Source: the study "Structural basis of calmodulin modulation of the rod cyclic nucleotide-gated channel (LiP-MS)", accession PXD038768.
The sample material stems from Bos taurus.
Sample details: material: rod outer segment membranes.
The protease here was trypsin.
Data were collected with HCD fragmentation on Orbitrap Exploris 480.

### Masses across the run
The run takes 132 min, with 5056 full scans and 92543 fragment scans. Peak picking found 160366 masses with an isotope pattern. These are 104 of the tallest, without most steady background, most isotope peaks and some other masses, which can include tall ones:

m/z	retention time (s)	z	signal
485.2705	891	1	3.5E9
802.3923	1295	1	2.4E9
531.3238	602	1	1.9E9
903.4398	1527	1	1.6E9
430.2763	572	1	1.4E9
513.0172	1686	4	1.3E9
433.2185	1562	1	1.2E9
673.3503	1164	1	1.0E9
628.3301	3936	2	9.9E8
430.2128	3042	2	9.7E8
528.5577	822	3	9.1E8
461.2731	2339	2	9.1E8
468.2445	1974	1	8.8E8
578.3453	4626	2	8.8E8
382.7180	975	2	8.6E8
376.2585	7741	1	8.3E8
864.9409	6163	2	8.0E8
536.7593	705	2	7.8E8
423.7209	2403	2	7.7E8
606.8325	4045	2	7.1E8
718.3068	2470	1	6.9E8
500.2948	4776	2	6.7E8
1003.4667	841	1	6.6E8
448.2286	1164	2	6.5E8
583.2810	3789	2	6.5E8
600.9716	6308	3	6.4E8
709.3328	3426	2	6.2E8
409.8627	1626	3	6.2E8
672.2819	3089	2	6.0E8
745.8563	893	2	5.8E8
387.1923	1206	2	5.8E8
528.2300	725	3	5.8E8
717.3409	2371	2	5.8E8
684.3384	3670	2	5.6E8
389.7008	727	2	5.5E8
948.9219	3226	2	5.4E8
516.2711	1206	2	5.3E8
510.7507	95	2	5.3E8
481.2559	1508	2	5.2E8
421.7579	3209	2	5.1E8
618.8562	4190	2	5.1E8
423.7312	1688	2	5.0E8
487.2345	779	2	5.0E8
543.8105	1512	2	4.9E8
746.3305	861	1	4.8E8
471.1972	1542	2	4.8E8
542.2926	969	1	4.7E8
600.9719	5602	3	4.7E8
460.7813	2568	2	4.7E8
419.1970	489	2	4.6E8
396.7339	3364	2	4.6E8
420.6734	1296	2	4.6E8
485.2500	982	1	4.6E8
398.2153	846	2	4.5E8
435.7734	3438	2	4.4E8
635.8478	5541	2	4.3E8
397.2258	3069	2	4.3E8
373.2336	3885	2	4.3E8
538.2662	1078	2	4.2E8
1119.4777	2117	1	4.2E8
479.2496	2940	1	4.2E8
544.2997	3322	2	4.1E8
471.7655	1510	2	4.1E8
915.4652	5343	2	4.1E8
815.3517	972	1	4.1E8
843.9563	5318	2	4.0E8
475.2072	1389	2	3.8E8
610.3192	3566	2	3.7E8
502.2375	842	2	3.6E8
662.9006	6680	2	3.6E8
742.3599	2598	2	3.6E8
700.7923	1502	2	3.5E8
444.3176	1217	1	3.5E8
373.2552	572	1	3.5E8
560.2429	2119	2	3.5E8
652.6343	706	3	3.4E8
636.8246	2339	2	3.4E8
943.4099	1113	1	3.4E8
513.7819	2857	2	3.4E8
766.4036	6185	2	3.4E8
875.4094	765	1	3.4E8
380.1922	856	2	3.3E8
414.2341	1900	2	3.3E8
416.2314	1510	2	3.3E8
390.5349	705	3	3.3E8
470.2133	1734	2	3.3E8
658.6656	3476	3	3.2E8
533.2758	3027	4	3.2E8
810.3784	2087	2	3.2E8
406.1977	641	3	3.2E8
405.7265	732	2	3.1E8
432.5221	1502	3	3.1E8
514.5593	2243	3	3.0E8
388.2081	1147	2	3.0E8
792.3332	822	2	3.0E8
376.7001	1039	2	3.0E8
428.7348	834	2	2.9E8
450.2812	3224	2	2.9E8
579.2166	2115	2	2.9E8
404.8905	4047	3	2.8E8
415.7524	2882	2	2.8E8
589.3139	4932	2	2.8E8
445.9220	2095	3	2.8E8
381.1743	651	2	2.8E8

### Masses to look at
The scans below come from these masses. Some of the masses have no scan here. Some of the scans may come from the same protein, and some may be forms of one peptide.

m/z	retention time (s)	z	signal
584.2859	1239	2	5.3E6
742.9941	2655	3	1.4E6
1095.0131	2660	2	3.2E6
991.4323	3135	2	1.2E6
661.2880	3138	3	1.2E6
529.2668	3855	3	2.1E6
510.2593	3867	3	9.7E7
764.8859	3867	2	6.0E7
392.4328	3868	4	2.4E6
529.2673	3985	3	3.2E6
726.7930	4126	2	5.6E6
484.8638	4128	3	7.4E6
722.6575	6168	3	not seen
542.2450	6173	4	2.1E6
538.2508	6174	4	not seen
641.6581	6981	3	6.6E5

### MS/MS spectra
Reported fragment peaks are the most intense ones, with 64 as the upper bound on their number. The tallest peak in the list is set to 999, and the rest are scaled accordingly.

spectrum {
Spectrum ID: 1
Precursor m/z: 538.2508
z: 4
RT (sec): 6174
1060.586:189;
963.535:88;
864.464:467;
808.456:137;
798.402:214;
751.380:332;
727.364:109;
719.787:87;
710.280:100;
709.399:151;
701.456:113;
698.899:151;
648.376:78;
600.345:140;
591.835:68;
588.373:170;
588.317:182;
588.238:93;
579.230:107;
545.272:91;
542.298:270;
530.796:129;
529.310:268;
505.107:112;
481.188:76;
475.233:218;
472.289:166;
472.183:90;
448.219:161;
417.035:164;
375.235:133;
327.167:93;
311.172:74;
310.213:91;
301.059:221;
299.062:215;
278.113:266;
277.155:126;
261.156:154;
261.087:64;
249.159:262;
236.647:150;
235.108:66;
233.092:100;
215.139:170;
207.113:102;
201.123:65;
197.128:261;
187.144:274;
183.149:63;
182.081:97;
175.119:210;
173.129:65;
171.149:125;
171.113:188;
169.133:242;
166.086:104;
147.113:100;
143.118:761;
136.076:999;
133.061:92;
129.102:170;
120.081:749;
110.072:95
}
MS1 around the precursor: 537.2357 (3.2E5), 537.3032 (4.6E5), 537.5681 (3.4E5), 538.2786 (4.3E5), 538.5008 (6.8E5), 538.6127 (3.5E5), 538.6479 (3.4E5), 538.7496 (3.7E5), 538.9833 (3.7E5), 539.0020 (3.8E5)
First choice: EHINLGC[Carbamidomethyl]DVDFDIAGPSIR with a sodium ion in place of a proton (+21.982 Da) (unlocalised)
Posterior probability: 0.40
Lower-ranked matches: none
Protein: Non-selective voltage-gated ion channel VDAC1 (VDAC1, P45879), if the peptide is right
Fragment matches:
| m/z | ion |
|---|---|
| 110.07 | Imm-H |
| 120.08 | Imm-F |
| 175.12 | y1 |
| 236.65 | y4^2 |
| 375.24 | y3 |
| 472.18 | b8-H2O^2 |
| 472.29 | y4 |
| 481.19 | b8^2 |
| 529.31 | y5 |
| 579.23 | b10-H2O^2 |
| 588.24 | b10^2 |
| 600.35 | y6 |
| 710.28 | b12-H2O^2 |

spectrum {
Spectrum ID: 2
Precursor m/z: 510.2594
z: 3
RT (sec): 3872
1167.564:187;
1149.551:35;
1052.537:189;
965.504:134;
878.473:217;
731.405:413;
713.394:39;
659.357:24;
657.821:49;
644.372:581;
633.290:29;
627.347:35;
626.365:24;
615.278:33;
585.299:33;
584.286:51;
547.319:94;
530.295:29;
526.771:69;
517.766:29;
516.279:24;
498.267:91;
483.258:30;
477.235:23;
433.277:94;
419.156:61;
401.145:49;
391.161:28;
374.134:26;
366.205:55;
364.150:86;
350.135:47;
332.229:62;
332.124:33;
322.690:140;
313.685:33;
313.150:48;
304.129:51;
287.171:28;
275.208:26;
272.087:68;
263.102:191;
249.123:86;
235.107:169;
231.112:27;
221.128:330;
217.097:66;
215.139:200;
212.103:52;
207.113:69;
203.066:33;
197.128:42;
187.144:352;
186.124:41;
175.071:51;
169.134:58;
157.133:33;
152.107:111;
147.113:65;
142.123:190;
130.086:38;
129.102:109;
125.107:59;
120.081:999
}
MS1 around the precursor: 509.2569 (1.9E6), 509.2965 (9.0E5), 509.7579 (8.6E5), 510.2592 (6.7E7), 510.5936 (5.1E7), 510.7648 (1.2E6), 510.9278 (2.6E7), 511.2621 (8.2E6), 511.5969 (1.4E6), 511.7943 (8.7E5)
First choice: LTFDSSFSPNTGKK
Posterior probability: 0.99
Lower-ranked matches: none
Protein: Non-selective voltage-gated ion channel VDAC1 (VDAC1, P45879)
Fragment matches:
| m/z | ion |
|---|---|
| 120.08 | Imm-F |
| 129.10 | y1-H2O |
| 130.09 | y1-NH3 |
| 147.11 | y1 |
| 175.07 | int. SS |
| 186.12 | int. GK |
| 187.14 | a2 |
| 197.13 | b2-H2O |
| 203.07 | int. DS |
| 207.11 | int. SF-CO |
| 212.10 | int. PN |
| 215.14 | b2 |
| 217.10 | int. SF-H2O |
| 221.13 | int. TF-CO |
| 231.11 | int. TF-H2O |
| 235.11 | int. SF |
| 249.12 | int. TF |
| 263.10 | int. FD |
| 275.21 | y2 |
| 287.17 | int. TGK |
| 313.15 | int. PNT |
| 313.69 | y6-H2O^2 |
| 322.69 | y6^2 |
| 332.12 | int. FDS-H2O |
| 332.23 | y3 |
| 350.14 | int. FDS |
| 364.15 | int. TFD |
| 366.21 | y7^2 |
| 433.28 | y4 |
| 477.24 | b4 |
| 483.26 | y9^2 |
| 498.27 | int. PNTGK |
| 517.77 | y10-H2O^2 |
| 526.77 | y10^2 |
| 530.30 | y5-NH3 |
| 547.32 | y5 |
| 584.29 | y11^2 |
| 626.37 | y6-H2O |
| 627.35 | y6-NH3 |
| 633.29 | b6-H2O |
| 644.37 | y6 |
| 657.82 | y12^2 |
| 713.39 | y7-H2O |
| 731.41 | y7 |
| 878.47 | y8 |
| 965.50 | y9 |
| 1052.54 | y10 |
| 1149.55 | y11-H2O |
| 1167.56 | y11 |

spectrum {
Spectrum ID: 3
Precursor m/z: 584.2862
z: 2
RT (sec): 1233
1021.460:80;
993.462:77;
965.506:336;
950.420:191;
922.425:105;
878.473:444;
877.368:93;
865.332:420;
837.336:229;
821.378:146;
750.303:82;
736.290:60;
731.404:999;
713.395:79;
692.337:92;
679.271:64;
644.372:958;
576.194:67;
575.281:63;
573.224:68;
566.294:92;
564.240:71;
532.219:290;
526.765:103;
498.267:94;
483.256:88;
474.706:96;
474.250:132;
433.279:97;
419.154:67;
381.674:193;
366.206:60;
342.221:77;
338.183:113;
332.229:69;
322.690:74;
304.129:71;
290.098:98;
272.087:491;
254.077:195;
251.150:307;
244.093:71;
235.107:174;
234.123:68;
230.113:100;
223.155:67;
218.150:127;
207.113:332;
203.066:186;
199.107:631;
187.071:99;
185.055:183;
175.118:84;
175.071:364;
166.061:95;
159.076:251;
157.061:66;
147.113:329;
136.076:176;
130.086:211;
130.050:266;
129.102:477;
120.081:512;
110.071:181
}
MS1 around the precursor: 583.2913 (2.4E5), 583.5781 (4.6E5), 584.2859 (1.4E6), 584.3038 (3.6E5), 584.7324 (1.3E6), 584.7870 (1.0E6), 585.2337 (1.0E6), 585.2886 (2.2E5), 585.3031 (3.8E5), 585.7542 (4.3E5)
Relative to scan 2, the neutral mass is about 361.20 Da lighter. Shared peaks include scan 2's y4, y6, y6^2, y7, y7^2, y8, y9 and y9^2.
First choice: DSSFSPNTGKK
Posterior probability: 0.99
Lower-ranked matches: none
Protein: Non-selective voltage-gated ion channel VDAC1 (VDAC1, P45879)
Fragment matches:
| m/z | ion |
|---|---|
| 120.08 | Imm-F |
| 129.10 | y1-H2O |
| 130.09 | y1-NH3 |
| 147.11 | y1 |
| 159.08 | int. TG |
| 175.07 | a2 |
| 185.06 | b2-H2O |
| 203.07 | b2 |
| 207.11 | int. SF-CO |
| 235.11 | int. SF |
| 272.09 | b3-H2O |
| 290.10 | b3 |
| 322.69 | y6^2 |
| 332.23 | y3 |
| 366.21 | y7^2 |
| 419.15 | b4-H2O |
| 433.28 | y4 |
| 474.25 | y9-H2O^2 |
| 483.26 | y9^2 |
| 498.27 | int. PNTGK |
| 575.28 | prec-H2O^2 |
| 644.37 | y6 |
| 713.40 | y7-H2O |
| 731.40 | y7 |
| 878.47 | y8 |
| 965.51 | y9 |
| 993.46 | a10 |
| 1021.46 | b10 |

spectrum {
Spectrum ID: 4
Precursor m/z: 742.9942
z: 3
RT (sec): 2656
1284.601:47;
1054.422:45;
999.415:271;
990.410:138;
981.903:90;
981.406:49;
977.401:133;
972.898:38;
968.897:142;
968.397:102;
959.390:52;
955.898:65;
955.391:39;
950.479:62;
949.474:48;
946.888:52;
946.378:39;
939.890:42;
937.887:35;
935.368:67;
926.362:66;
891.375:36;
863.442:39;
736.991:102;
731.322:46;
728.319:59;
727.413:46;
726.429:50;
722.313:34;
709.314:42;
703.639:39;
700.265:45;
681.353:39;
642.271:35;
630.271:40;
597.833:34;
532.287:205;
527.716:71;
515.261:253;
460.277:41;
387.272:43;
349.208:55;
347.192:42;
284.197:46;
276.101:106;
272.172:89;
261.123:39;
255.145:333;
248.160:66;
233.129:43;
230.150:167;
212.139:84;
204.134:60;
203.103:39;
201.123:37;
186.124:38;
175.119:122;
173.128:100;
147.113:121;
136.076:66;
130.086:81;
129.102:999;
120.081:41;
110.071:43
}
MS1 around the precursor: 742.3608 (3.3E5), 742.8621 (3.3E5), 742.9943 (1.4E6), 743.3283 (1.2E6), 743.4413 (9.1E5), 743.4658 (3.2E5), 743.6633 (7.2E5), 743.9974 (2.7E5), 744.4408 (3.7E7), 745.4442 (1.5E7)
First choice: TKSENGLEFTSSGSANTETTK and a calcium ion in place of two protons (+37.947 Da), position not fixed by the fragments
Posterior probability: 0.40
Lower-ranked matches: none
Protein: Non-selective voltage-gated ion channel VDAC1 (VDAC1, P45879), if the peptide is right
Fragment matches:
| m/z | ion |
|---|---|
| 120.08 | Imm-F |
| 129.10 | y1-H2O |
| 130.09 | y1-NH3 |
| 147.11 | y1 |
| 212.14 | b2-H2O |
| 230.15 | b2 |
| 248.16 | y2 |
| 349.21 | y3 |
| 709.31 | y20^3 |
| 736.99 | prec-H2O^3 |
| 891.38 | y17^2 |
| 939.89 | b18^2 |
| 946.89 | y18-H2O^2 |
| 955.90 | y18^2 |
| 981.41 | b19-H2O^2 |
| 981.90 | b19-NH3^2 |
| 990.41 | b19^2 |
| 999.42 | y19^2 |

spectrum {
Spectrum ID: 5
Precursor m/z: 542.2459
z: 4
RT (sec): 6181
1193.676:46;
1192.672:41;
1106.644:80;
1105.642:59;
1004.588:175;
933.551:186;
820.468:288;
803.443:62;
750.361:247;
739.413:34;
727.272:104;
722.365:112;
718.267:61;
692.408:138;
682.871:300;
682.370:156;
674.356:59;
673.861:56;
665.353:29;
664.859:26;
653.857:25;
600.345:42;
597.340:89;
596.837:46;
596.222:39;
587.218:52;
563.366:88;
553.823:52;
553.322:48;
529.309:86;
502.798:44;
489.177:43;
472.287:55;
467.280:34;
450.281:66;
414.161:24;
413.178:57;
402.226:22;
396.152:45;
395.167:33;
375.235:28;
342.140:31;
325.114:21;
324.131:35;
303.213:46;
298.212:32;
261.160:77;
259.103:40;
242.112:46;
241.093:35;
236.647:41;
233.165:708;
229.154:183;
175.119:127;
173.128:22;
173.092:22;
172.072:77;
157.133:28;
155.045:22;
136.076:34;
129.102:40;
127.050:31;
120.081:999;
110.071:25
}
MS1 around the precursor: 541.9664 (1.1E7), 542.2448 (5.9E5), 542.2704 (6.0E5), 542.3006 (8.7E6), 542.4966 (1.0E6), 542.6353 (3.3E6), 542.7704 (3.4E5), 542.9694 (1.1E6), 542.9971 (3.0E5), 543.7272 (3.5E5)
First choice: EHINLGC[Carbamidomethyl]DVDFDIAGPSIR + a calcium ion in place of two protons (+37.947 Da) (site open)
Posterior probability: 0.40
Lower-ranked matches: none
Protein: Non-selective voltage-gated ion channel VDAC1 (VDAC1, P45879), if the peptide is right
Fragment matches:
| m/z | ion |
|---|---|
| 110.07 | Imm-H |
| 120.08 | Imm-F |
| 175.12 | y1 |
| 236.65 | y4^2 |
| 242.11 | int. GPS |
| 375.24 | y3 |
| 472.29 | y4 |
| 489.18 | b8^2 |
| 529.31 | y5 |
| 587.22 | b10-H2O^2 |
| 596.22 | b10^2 |
| 600.35 | y6 |
| 718.27 | b12-H2O^2 |
| 727.27 | b12^2 |

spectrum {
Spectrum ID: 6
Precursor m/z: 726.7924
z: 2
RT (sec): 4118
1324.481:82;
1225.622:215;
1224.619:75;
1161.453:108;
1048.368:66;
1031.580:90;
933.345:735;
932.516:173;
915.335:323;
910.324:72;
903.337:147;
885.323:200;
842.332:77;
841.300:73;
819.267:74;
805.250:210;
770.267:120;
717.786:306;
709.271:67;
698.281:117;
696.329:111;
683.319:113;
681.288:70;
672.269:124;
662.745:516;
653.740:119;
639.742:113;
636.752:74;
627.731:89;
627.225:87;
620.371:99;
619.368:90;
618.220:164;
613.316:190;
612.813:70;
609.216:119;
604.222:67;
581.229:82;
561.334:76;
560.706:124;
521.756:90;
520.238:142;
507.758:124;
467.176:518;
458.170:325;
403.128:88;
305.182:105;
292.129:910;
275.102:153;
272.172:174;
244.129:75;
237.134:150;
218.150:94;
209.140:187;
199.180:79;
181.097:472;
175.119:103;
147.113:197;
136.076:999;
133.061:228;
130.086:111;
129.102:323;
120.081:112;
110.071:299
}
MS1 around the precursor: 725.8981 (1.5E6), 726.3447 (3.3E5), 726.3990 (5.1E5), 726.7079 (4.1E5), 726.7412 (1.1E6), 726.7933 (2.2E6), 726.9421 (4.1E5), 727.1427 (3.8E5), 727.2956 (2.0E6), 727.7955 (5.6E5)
First choice: YQIDPDAC[Carbamidomethyl]FSAK plus a calcium ion in place of two protons (+37.947 Da), site not determined
Posterior probability: 0.90
Lower-ranked matches: none
Protein: Non-selective voltage-gated ion channel VDAC1 (VDAC1, P45879)
Fragment matches:
| m/z | ion |
|---|---|
| 120.08 | Imm-F |
| 129.10 | y1-H2O |
| 130.09 | y1-NH3 |
| 136.08 | Imm-Y |
| 147.11 | y1 |
| 218.15 | y2 |
| 275.10 | b2-NH3 |
| 292.13 | b2 |
| 305.18 | y3 |
| 458.17 | y8-H2O^2 |
| 467.18 | y8^2 |
| 520.24 | b4 |
| 581.23 | y10^2 |
| 636.75 | y11-NH3^2 |
| 683.32 | y6 |
| 717.79 | prec-H2O^2 |
| 770.27 | b6 |
| 819.27 | y7-NH3 |
| 841.30 | b7 |
| 915.34 | y8-H2O |
| 933.35 | y8 |
| 1048.37 | y9 |
| 1161.45 | y10 |

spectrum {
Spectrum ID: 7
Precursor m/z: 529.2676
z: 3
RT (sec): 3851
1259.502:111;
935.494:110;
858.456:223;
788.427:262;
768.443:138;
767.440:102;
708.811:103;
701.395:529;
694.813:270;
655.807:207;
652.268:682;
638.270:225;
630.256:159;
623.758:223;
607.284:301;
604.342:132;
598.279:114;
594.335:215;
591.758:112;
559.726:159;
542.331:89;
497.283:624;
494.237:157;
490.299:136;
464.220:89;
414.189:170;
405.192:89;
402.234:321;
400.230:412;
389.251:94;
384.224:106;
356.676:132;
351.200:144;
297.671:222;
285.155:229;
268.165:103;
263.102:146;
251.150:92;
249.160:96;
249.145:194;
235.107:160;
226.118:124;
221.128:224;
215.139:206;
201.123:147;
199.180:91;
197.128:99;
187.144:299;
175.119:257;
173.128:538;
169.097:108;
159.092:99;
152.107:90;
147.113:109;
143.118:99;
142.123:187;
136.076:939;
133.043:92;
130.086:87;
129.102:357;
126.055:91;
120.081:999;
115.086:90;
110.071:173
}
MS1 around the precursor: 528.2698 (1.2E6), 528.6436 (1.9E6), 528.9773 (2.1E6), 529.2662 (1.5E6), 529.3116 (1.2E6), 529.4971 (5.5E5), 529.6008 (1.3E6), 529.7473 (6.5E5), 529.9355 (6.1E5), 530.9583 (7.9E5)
Relative to scan 2, the neutral mass is about 57.02 Da heavier. The peaks in common include that scan's b2 and y1. Shifted by that mass, divided by the ion's charge: scan 2's y3 to 389.25, y4 to 490.30, y5 to 604.34, y6 to 701.40, y6^2 to 351.20.
First choice: LTFDSSFSPNTGK[Carbamidomethyl]K
Posterior probability: 0.75
Lower-ranked matches: none
Protein: Non-selective voltage-gated ion channel VDAC1 (VDAC1, P45879), if the peptide is right
Fragment matches:
| m/z | ion |
|---|---|
| 120.08 | Imm-F |
| 129.10 | y1-H2O |
| 130.09 | y1-NH3 |
| 147.11 | y1 |
| 187.14 | a2 |
| 197.13 | b2-H2O |
| 215.14 | b2 |
| 351.20 | y6^2 |
| 389.25 | y3 |
| 490.30 | y4 |
| 604.34 | y5 |
| 701.40 | y6 |
| 788.43 | y7 |
| 935.49 | y8 |

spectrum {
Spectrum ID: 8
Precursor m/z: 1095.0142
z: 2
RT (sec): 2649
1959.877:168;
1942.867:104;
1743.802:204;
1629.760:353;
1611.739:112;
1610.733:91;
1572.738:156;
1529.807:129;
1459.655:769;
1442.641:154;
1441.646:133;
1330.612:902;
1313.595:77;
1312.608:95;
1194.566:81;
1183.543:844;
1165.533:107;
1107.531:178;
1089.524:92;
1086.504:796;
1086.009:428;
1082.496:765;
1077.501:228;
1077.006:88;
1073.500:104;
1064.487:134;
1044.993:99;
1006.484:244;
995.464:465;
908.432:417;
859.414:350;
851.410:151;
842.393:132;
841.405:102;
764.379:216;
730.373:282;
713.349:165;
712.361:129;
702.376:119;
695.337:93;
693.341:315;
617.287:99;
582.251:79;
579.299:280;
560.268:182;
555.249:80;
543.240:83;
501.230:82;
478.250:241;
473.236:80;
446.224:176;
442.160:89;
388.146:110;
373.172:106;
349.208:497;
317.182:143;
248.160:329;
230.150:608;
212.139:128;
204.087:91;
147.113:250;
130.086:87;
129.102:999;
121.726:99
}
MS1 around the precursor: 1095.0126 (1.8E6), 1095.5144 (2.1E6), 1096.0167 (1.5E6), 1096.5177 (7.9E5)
First choice: TKSENGLEFTSSGSANTETTK
Posterior probability: 0.99
Lower-ranked matches: none
Protein: Non-selective voltage-gated ion channel VDAC1 (VDAC1, P45879)
Fragment matches:
| m/z | ion |
|---|---|
| 129.10 | y1-H2O |
| 130.09 | y1-NH3 |
| 147.11 | y1 |
| 212.14 | b2-H2O |
| 230.15 | b2 |
| 248.16 | y2 |
| 317.18 | b3 |
| 349.21 | y3 |
| 388.15 | int. SENG |
| 446.22 | b4 |
| 478.25 | y4 |
| 543.24 | b5-NH3 |
| 560.27 | b5 |
| 579.30 | y5 |
| 617.29 | b6 |
| 693.34 | y6 |
| 702.38 | a7 |
| 712.36 | b7-H2O |
| 713.35 | b7-NH3 |
| 730.37 | b7 |
| 764.38 | y7 |
| 841.41 | b8-H2O |
| 842.39 | b8-NH3 |
| 851.41 | y8 |
| 859.41 | b8 |
| 908.43 | y9 |
| 995.46 | y10 |
| 1006.48 | b9 |
| 1064.49 | y11-H2O |
| 1082.50 | y11 |
| 1086.01 | prec-H2O^2 |
| 1086.50 | prec-NH3^2 |
| 1089.52 | b10-H2O |
| 1107.53 | b10 |
| 1165.53 | y12-H2O |
| 1183.54 | y12 |
| 1194.57 | b11 |
| 1312.61 | y13-H2O |
| 1313.60 | y13-NH3 |
| 1330.61 | y13 |
| 1441.65 | y14-H2O |
| 1442.64 | y14-H2O 13C |
| 1459.66 | y14 |
| 1572.74 | y15 |
| 1610.73 | b16 |
| 1611.74 | y16-H2O |
| 1629.76 | y16 |
| 1743.80 | y17 |
| 1942.87 | y19-NH3 |
| 1959.88 | y19 |

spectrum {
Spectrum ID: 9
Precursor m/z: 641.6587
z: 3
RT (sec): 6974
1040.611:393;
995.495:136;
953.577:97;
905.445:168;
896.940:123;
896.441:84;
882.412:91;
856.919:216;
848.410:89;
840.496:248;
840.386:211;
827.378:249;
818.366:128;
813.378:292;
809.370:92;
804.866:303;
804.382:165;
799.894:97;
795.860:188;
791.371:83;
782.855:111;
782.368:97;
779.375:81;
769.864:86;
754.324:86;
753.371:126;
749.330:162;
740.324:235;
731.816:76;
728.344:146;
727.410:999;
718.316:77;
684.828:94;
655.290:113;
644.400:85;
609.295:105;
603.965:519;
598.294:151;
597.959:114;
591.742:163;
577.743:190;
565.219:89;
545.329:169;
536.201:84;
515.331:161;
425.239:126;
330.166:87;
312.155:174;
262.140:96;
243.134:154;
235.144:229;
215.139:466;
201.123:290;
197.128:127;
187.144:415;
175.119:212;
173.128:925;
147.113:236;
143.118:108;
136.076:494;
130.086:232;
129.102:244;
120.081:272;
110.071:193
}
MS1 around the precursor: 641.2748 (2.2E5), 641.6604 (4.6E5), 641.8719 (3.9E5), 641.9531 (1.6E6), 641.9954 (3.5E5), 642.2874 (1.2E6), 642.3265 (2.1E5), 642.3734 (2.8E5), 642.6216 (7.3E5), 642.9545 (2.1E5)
First choice: no reliable match

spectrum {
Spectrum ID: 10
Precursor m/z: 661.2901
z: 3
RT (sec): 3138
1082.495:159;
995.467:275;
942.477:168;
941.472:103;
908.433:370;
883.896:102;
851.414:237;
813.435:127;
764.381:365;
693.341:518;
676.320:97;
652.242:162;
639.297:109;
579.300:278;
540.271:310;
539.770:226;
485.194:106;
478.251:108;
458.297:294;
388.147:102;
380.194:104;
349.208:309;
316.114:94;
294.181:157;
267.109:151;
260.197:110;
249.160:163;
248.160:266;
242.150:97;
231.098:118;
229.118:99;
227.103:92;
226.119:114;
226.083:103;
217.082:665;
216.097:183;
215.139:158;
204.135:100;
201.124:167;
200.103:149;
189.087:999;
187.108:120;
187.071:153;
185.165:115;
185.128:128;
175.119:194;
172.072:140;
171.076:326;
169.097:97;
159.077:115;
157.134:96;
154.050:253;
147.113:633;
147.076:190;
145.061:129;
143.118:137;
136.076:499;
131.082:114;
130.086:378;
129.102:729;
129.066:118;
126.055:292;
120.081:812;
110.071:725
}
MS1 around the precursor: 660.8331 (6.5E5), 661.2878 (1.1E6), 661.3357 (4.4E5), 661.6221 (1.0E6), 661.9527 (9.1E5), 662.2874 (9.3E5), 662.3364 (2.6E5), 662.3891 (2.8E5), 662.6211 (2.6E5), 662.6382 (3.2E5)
Compared with scan 8, this peptide measures about 207.17 Da lighter. Recurring here: scan 8's y4, y5, y6, y7, y8, y9, y10 and y11.
First choice: SENGLEFTSSGSANTETTK and a sodium ion in place of a proton (+21.982 Da), position not fixed by the fragments
Posterior probability: 0.90
Lower-ranked matches: none
Protein: Non-selective voltage-gated ion channel VDAC1 (VDAC1, P45879)
Fragment matches:
| m/z | ion |
|---|---|
| 120.08 | Imm-F |
| 129.10 | y1-H2O |
| 130.09 | y1-NH3 |
| 131.08 | int. SA-CO |
| 145.06 | int. SG |
| 147.11 | y1 |
| 159.08 | int. SA |
| 172.07 | int. NG |
| 189.09 | a2 |
| 216.10 | int. NT |
| 217.08 | b2 |
| 231.10 | int. TE |
| 248.16 | y2 |
| 349.21 | y3 |
| 388.15 | b4 |
| 478.25 | y4 |
| 579.30 | y5 |
| 676.32 | y6-NH3 |
| 693.34 | y6 |
| 764.38 | y7 |
| 851.41 | y8 |
| 908.43 | y9 |
| 995.47 | y10 |
| 1082.50 | y11 |

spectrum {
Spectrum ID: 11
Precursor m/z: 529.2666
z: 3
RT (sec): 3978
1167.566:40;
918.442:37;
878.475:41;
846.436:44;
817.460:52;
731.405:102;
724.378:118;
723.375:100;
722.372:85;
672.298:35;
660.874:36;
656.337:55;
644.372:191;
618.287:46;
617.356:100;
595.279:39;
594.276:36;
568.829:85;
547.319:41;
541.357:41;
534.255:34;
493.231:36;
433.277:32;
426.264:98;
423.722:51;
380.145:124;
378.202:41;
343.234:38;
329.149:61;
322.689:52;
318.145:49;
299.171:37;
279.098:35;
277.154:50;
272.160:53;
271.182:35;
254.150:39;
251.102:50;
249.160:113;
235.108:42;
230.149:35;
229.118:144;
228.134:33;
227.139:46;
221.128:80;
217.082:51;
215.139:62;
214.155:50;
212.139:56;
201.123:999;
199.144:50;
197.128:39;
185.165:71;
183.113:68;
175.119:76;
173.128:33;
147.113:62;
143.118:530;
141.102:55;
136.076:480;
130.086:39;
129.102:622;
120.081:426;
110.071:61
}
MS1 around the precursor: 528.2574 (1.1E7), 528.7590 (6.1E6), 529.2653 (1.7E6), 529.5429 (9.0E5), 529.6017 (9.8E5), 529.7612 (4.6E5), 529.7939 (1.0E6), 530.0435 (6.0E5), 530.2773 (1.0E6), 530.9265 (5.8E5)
Against scan 2, the neutral mass is about 57.02 Da heavier. Recurring here: scan 2's y1, y4, y5, y6, y6^2, y7, y8 and y11. Moved by the same mass: that scan's b2 to 272.16, b4 to 534.26.
First choice: [Carbamidomethyl]-LTFDSSFSPNTGKK
Posterior probability: 0.70
Lower-ranked matches: none
Protein: Non-selective voltage-gated ion channel VDAC1 (VDAC1, P45879), if the peptide is right
Fragment matches:
| m/z | ion |
|---|---|
| 120.08 | Imm-F |
| 129.10 | y1-H2O |
| 130.09 | y1-NH3 |
| 143.12 | a1 |
| 147.11 | y1 |
| 254.15 | b2-H2O |
| 272.16 | b2 |
| 322.69 | y6^2 |
| 433.28 | y4 |
| 534.26 | b4 |
| 547.32 | y5 |
| 644.37 | y6 |
| 731.41 | y7 |
| 878.48 | y8 |
| 1167.57 | y11 |

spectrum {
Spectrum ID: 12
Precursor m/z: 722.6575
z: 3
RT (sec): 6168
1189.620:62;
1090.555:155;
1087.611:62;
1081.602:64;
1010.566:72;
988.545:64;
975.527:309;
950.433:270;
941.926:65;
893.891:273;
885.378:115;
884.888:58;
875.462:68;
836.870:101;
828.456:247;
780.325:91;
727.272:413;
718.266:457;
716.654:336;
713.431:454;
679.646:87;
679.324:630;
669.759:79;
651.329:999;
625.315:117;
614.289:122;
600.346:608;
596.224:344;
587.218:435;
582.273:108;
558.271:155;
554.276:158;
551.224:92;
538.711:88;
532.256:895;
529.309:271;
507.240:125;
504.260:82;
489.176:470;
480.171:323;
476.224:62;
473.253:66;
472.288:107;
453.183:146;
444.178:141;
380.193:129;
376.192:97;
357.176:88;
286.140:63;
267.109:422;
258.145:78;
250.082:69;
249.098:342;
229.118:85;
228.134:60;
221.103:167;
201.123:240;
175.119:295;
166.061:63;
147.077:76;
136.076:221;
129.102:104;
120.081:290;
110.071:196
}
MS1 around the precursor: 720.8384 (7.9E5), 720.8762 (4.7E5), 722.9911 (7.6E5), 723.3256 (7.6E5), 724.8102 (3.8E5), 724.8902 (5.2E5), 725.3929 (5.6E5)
First choice: EHINLGC[Carbamidomethyl]DVDFDIAGPSIR + a calcium ion in place of two protons (+37.947 Da) (site open)
Posterior probability: 0.90
Lower-ranked matches: none
Protein: Non-selective voltage-gated ion channel VDAC1 (VDAC1, P45879)
Fragment matches:
| m/z | ion |
|---|---|
| 110.07 | Imm-H |
| 120.08 | Imm-F |
| 175.12 | y1 |
| 201.12 | int. SI |
| 228.13 | y4-NH3^2 |
| 229.12 | int. DI |
| 249.10 | b2-H2O |
| 267.11 | b2 |
| 357.18 | int. DIAG |
| 380.19 | b3 |
| 472.29 | y4 |
| 476.22 | b4-H2O |
| 480.17 | b8-H2O^2 |
| 489.18 | b8^2 |
| 529.31 | y5 |
| 538.71 | b9^2 |
| 587.22 | b10-H2O^2 |
| 596.22 | b10^2 |
| 600.35 | y6 |
| 669.76 | b11^2 |
| 679.65 | y18^3 |
| 713.43 | y7 |
| 716.65 | prec-H2O^3 |
| 718.27 | b12-H2O^2 |
| 727.27 | b12^2 |
| 780.33 | y14^2 |
| 828.46 | y8 |
| 836.87 | y15^2 |
| 884.89 | y16-H2O^2 |
| 885.38 | y16-NH3^2 |
| 893.89 | y16^2 |
| 941.93 | y17-NH3^2 |
| 950.43 | y17^2 |
| 975.53 | y9 |
| 1090.56 | y10 |
| 1189.62 | y11 |

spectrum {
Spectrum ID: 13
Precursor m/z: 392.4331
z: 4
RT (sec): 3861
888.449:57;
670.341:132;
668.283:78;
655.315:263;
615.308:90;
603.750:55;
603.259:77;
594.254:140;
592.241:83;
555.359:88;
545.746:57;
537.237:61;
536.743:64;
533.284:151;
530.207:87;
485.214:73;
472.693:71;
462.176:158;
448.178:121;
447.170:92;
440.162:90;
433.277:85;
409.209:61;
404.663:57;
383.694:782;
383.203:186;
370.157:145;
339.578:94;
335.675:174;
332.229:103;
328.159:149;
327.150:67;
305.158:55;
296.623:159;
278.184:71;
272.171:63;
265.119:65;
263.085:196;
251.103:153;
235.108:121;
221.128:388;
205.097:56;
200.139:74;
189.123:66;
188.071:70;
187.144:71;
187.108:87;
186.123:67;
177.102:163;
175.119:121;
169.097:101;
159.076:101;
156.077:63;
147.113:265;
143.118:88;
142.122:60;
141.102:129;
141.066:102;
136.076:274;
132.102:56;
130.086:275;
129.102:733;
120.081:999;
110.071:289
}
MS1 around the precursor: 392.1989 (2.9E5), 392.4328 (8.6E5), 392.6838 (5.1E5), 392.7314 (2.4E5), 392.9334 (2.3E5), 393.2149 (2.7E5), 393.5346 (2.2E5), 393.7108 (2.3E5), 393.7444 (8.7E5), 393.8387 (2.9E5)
First choice: LTFDSSFSPNTGKK with a calcium ion in place of two protons (+37.947 Da) (unlocalised)
Posterior probability: 0.40
Lower-ranked matches: none
Protein: Non-selective voltage-gated ion channel VDAC1 (VDAC1, P45879), if the peptide is right
Fragment matches:
| m/z | ion |
|---|---|
| 120.08 | Imm-F |
| 129.10 | y1-H2O |
| 130.09 | y1-NH3 |
| 147.11 | y1 |
| 187.14 | a2 |
| 332.23 | y3 |
| 433.28 | y4 |
| 485.21 | y13^3 |
| 594.25 | y11-H2O^2 |
| 603.26 | y11^2 |
| 668.28 | y12-NH3^2 |

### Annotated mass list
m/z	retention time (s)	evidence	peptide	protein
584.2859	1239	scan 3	DSSFSPNTGKK	VDAC1
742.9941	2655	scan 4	TKSENGLEFTSSGSANTETTK + a calcium ion in place of two protons (+37.947 Da) (site open) (only a guess)	VDAC1, if the peptide is right
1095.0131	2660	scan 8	TKSENGLEFTSSGSANTETTK	VDAC1
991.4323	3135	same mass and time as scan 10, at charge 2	SENGLEFTSSGSANTETTK with a sodium ion in place of a proton (+21.982 Da) (unlocalised)	VDAC1
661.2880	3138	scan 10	SENGLEFTSSGSANTETTK with a sodium ion in place of a proton (+21.982 Da) (unlocalised)	VDAC1
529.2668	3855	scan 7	LTFDSSFSPNTGK[Carbamidomethyl]K (uncertain)	VDAC1, if the peptide is right
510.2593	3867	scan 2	LTFDSSFSPNTGKK	VDAC1
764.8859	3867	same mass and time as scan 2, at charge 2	LTFDSSFSPNTGKK	VDAC1
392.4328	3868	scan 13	LTFDSSFSPNTGKK with a calcium ion in place of two protons (+37.947 Da) (unlocalised) (only a guess)	VDAC1, if the peptide is right
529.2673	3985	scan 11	[Carbamidomethyl]-LTFDSSFSPNTGKK (uncertain)	VDAC1, if the peptide is right
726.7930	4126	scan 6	YQIDPDAC[Carbamidomethyl]FSAK with a calcium ion in place of two protons (+37.947 Da); the site is not settled	VDAC1
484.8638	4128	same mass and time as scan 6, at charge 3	YQIDPDAC[Carbamidomethyl]FSAK plus a calcium ion in place of two protons (+37.947 Da), site not determined	VDAC1
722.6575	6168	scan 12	EHINLGC[Carbamidomethyl]DVDFDIAGPSIR and a calcium ion in place of two protons (+37.947 Da), position not fixed by the fragments	VDAC1
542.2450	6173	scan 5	EHINLGC[Carbamidomethyl]DVDFDIAGPSIR + a calcium ion in place of two protons (+37.947 Da) (site open) (only a guess)	VDAC1, if the peptide is right
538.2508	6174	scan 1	EHINLGC[Carbamidomethyl]DVDFDIAGPSIR with a sodium ion in place of a proton (+21.982 Da) (unlocalised) (only a guess)	VDAC1, if the peptide is right
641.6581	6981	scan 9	not assigned	-

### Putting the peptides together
- Scans 2, 3, 6, 8, 10 and 12: 6 peptides of Non-selective voltage-gated ion channel VDAC1 (VDAC1, P45879). These scans cover residues 33-53, 97-110, 121-139 and 225-236 of its 283 residues. Scans 1, 4, 5, 7, 11 and 13 may belong here too.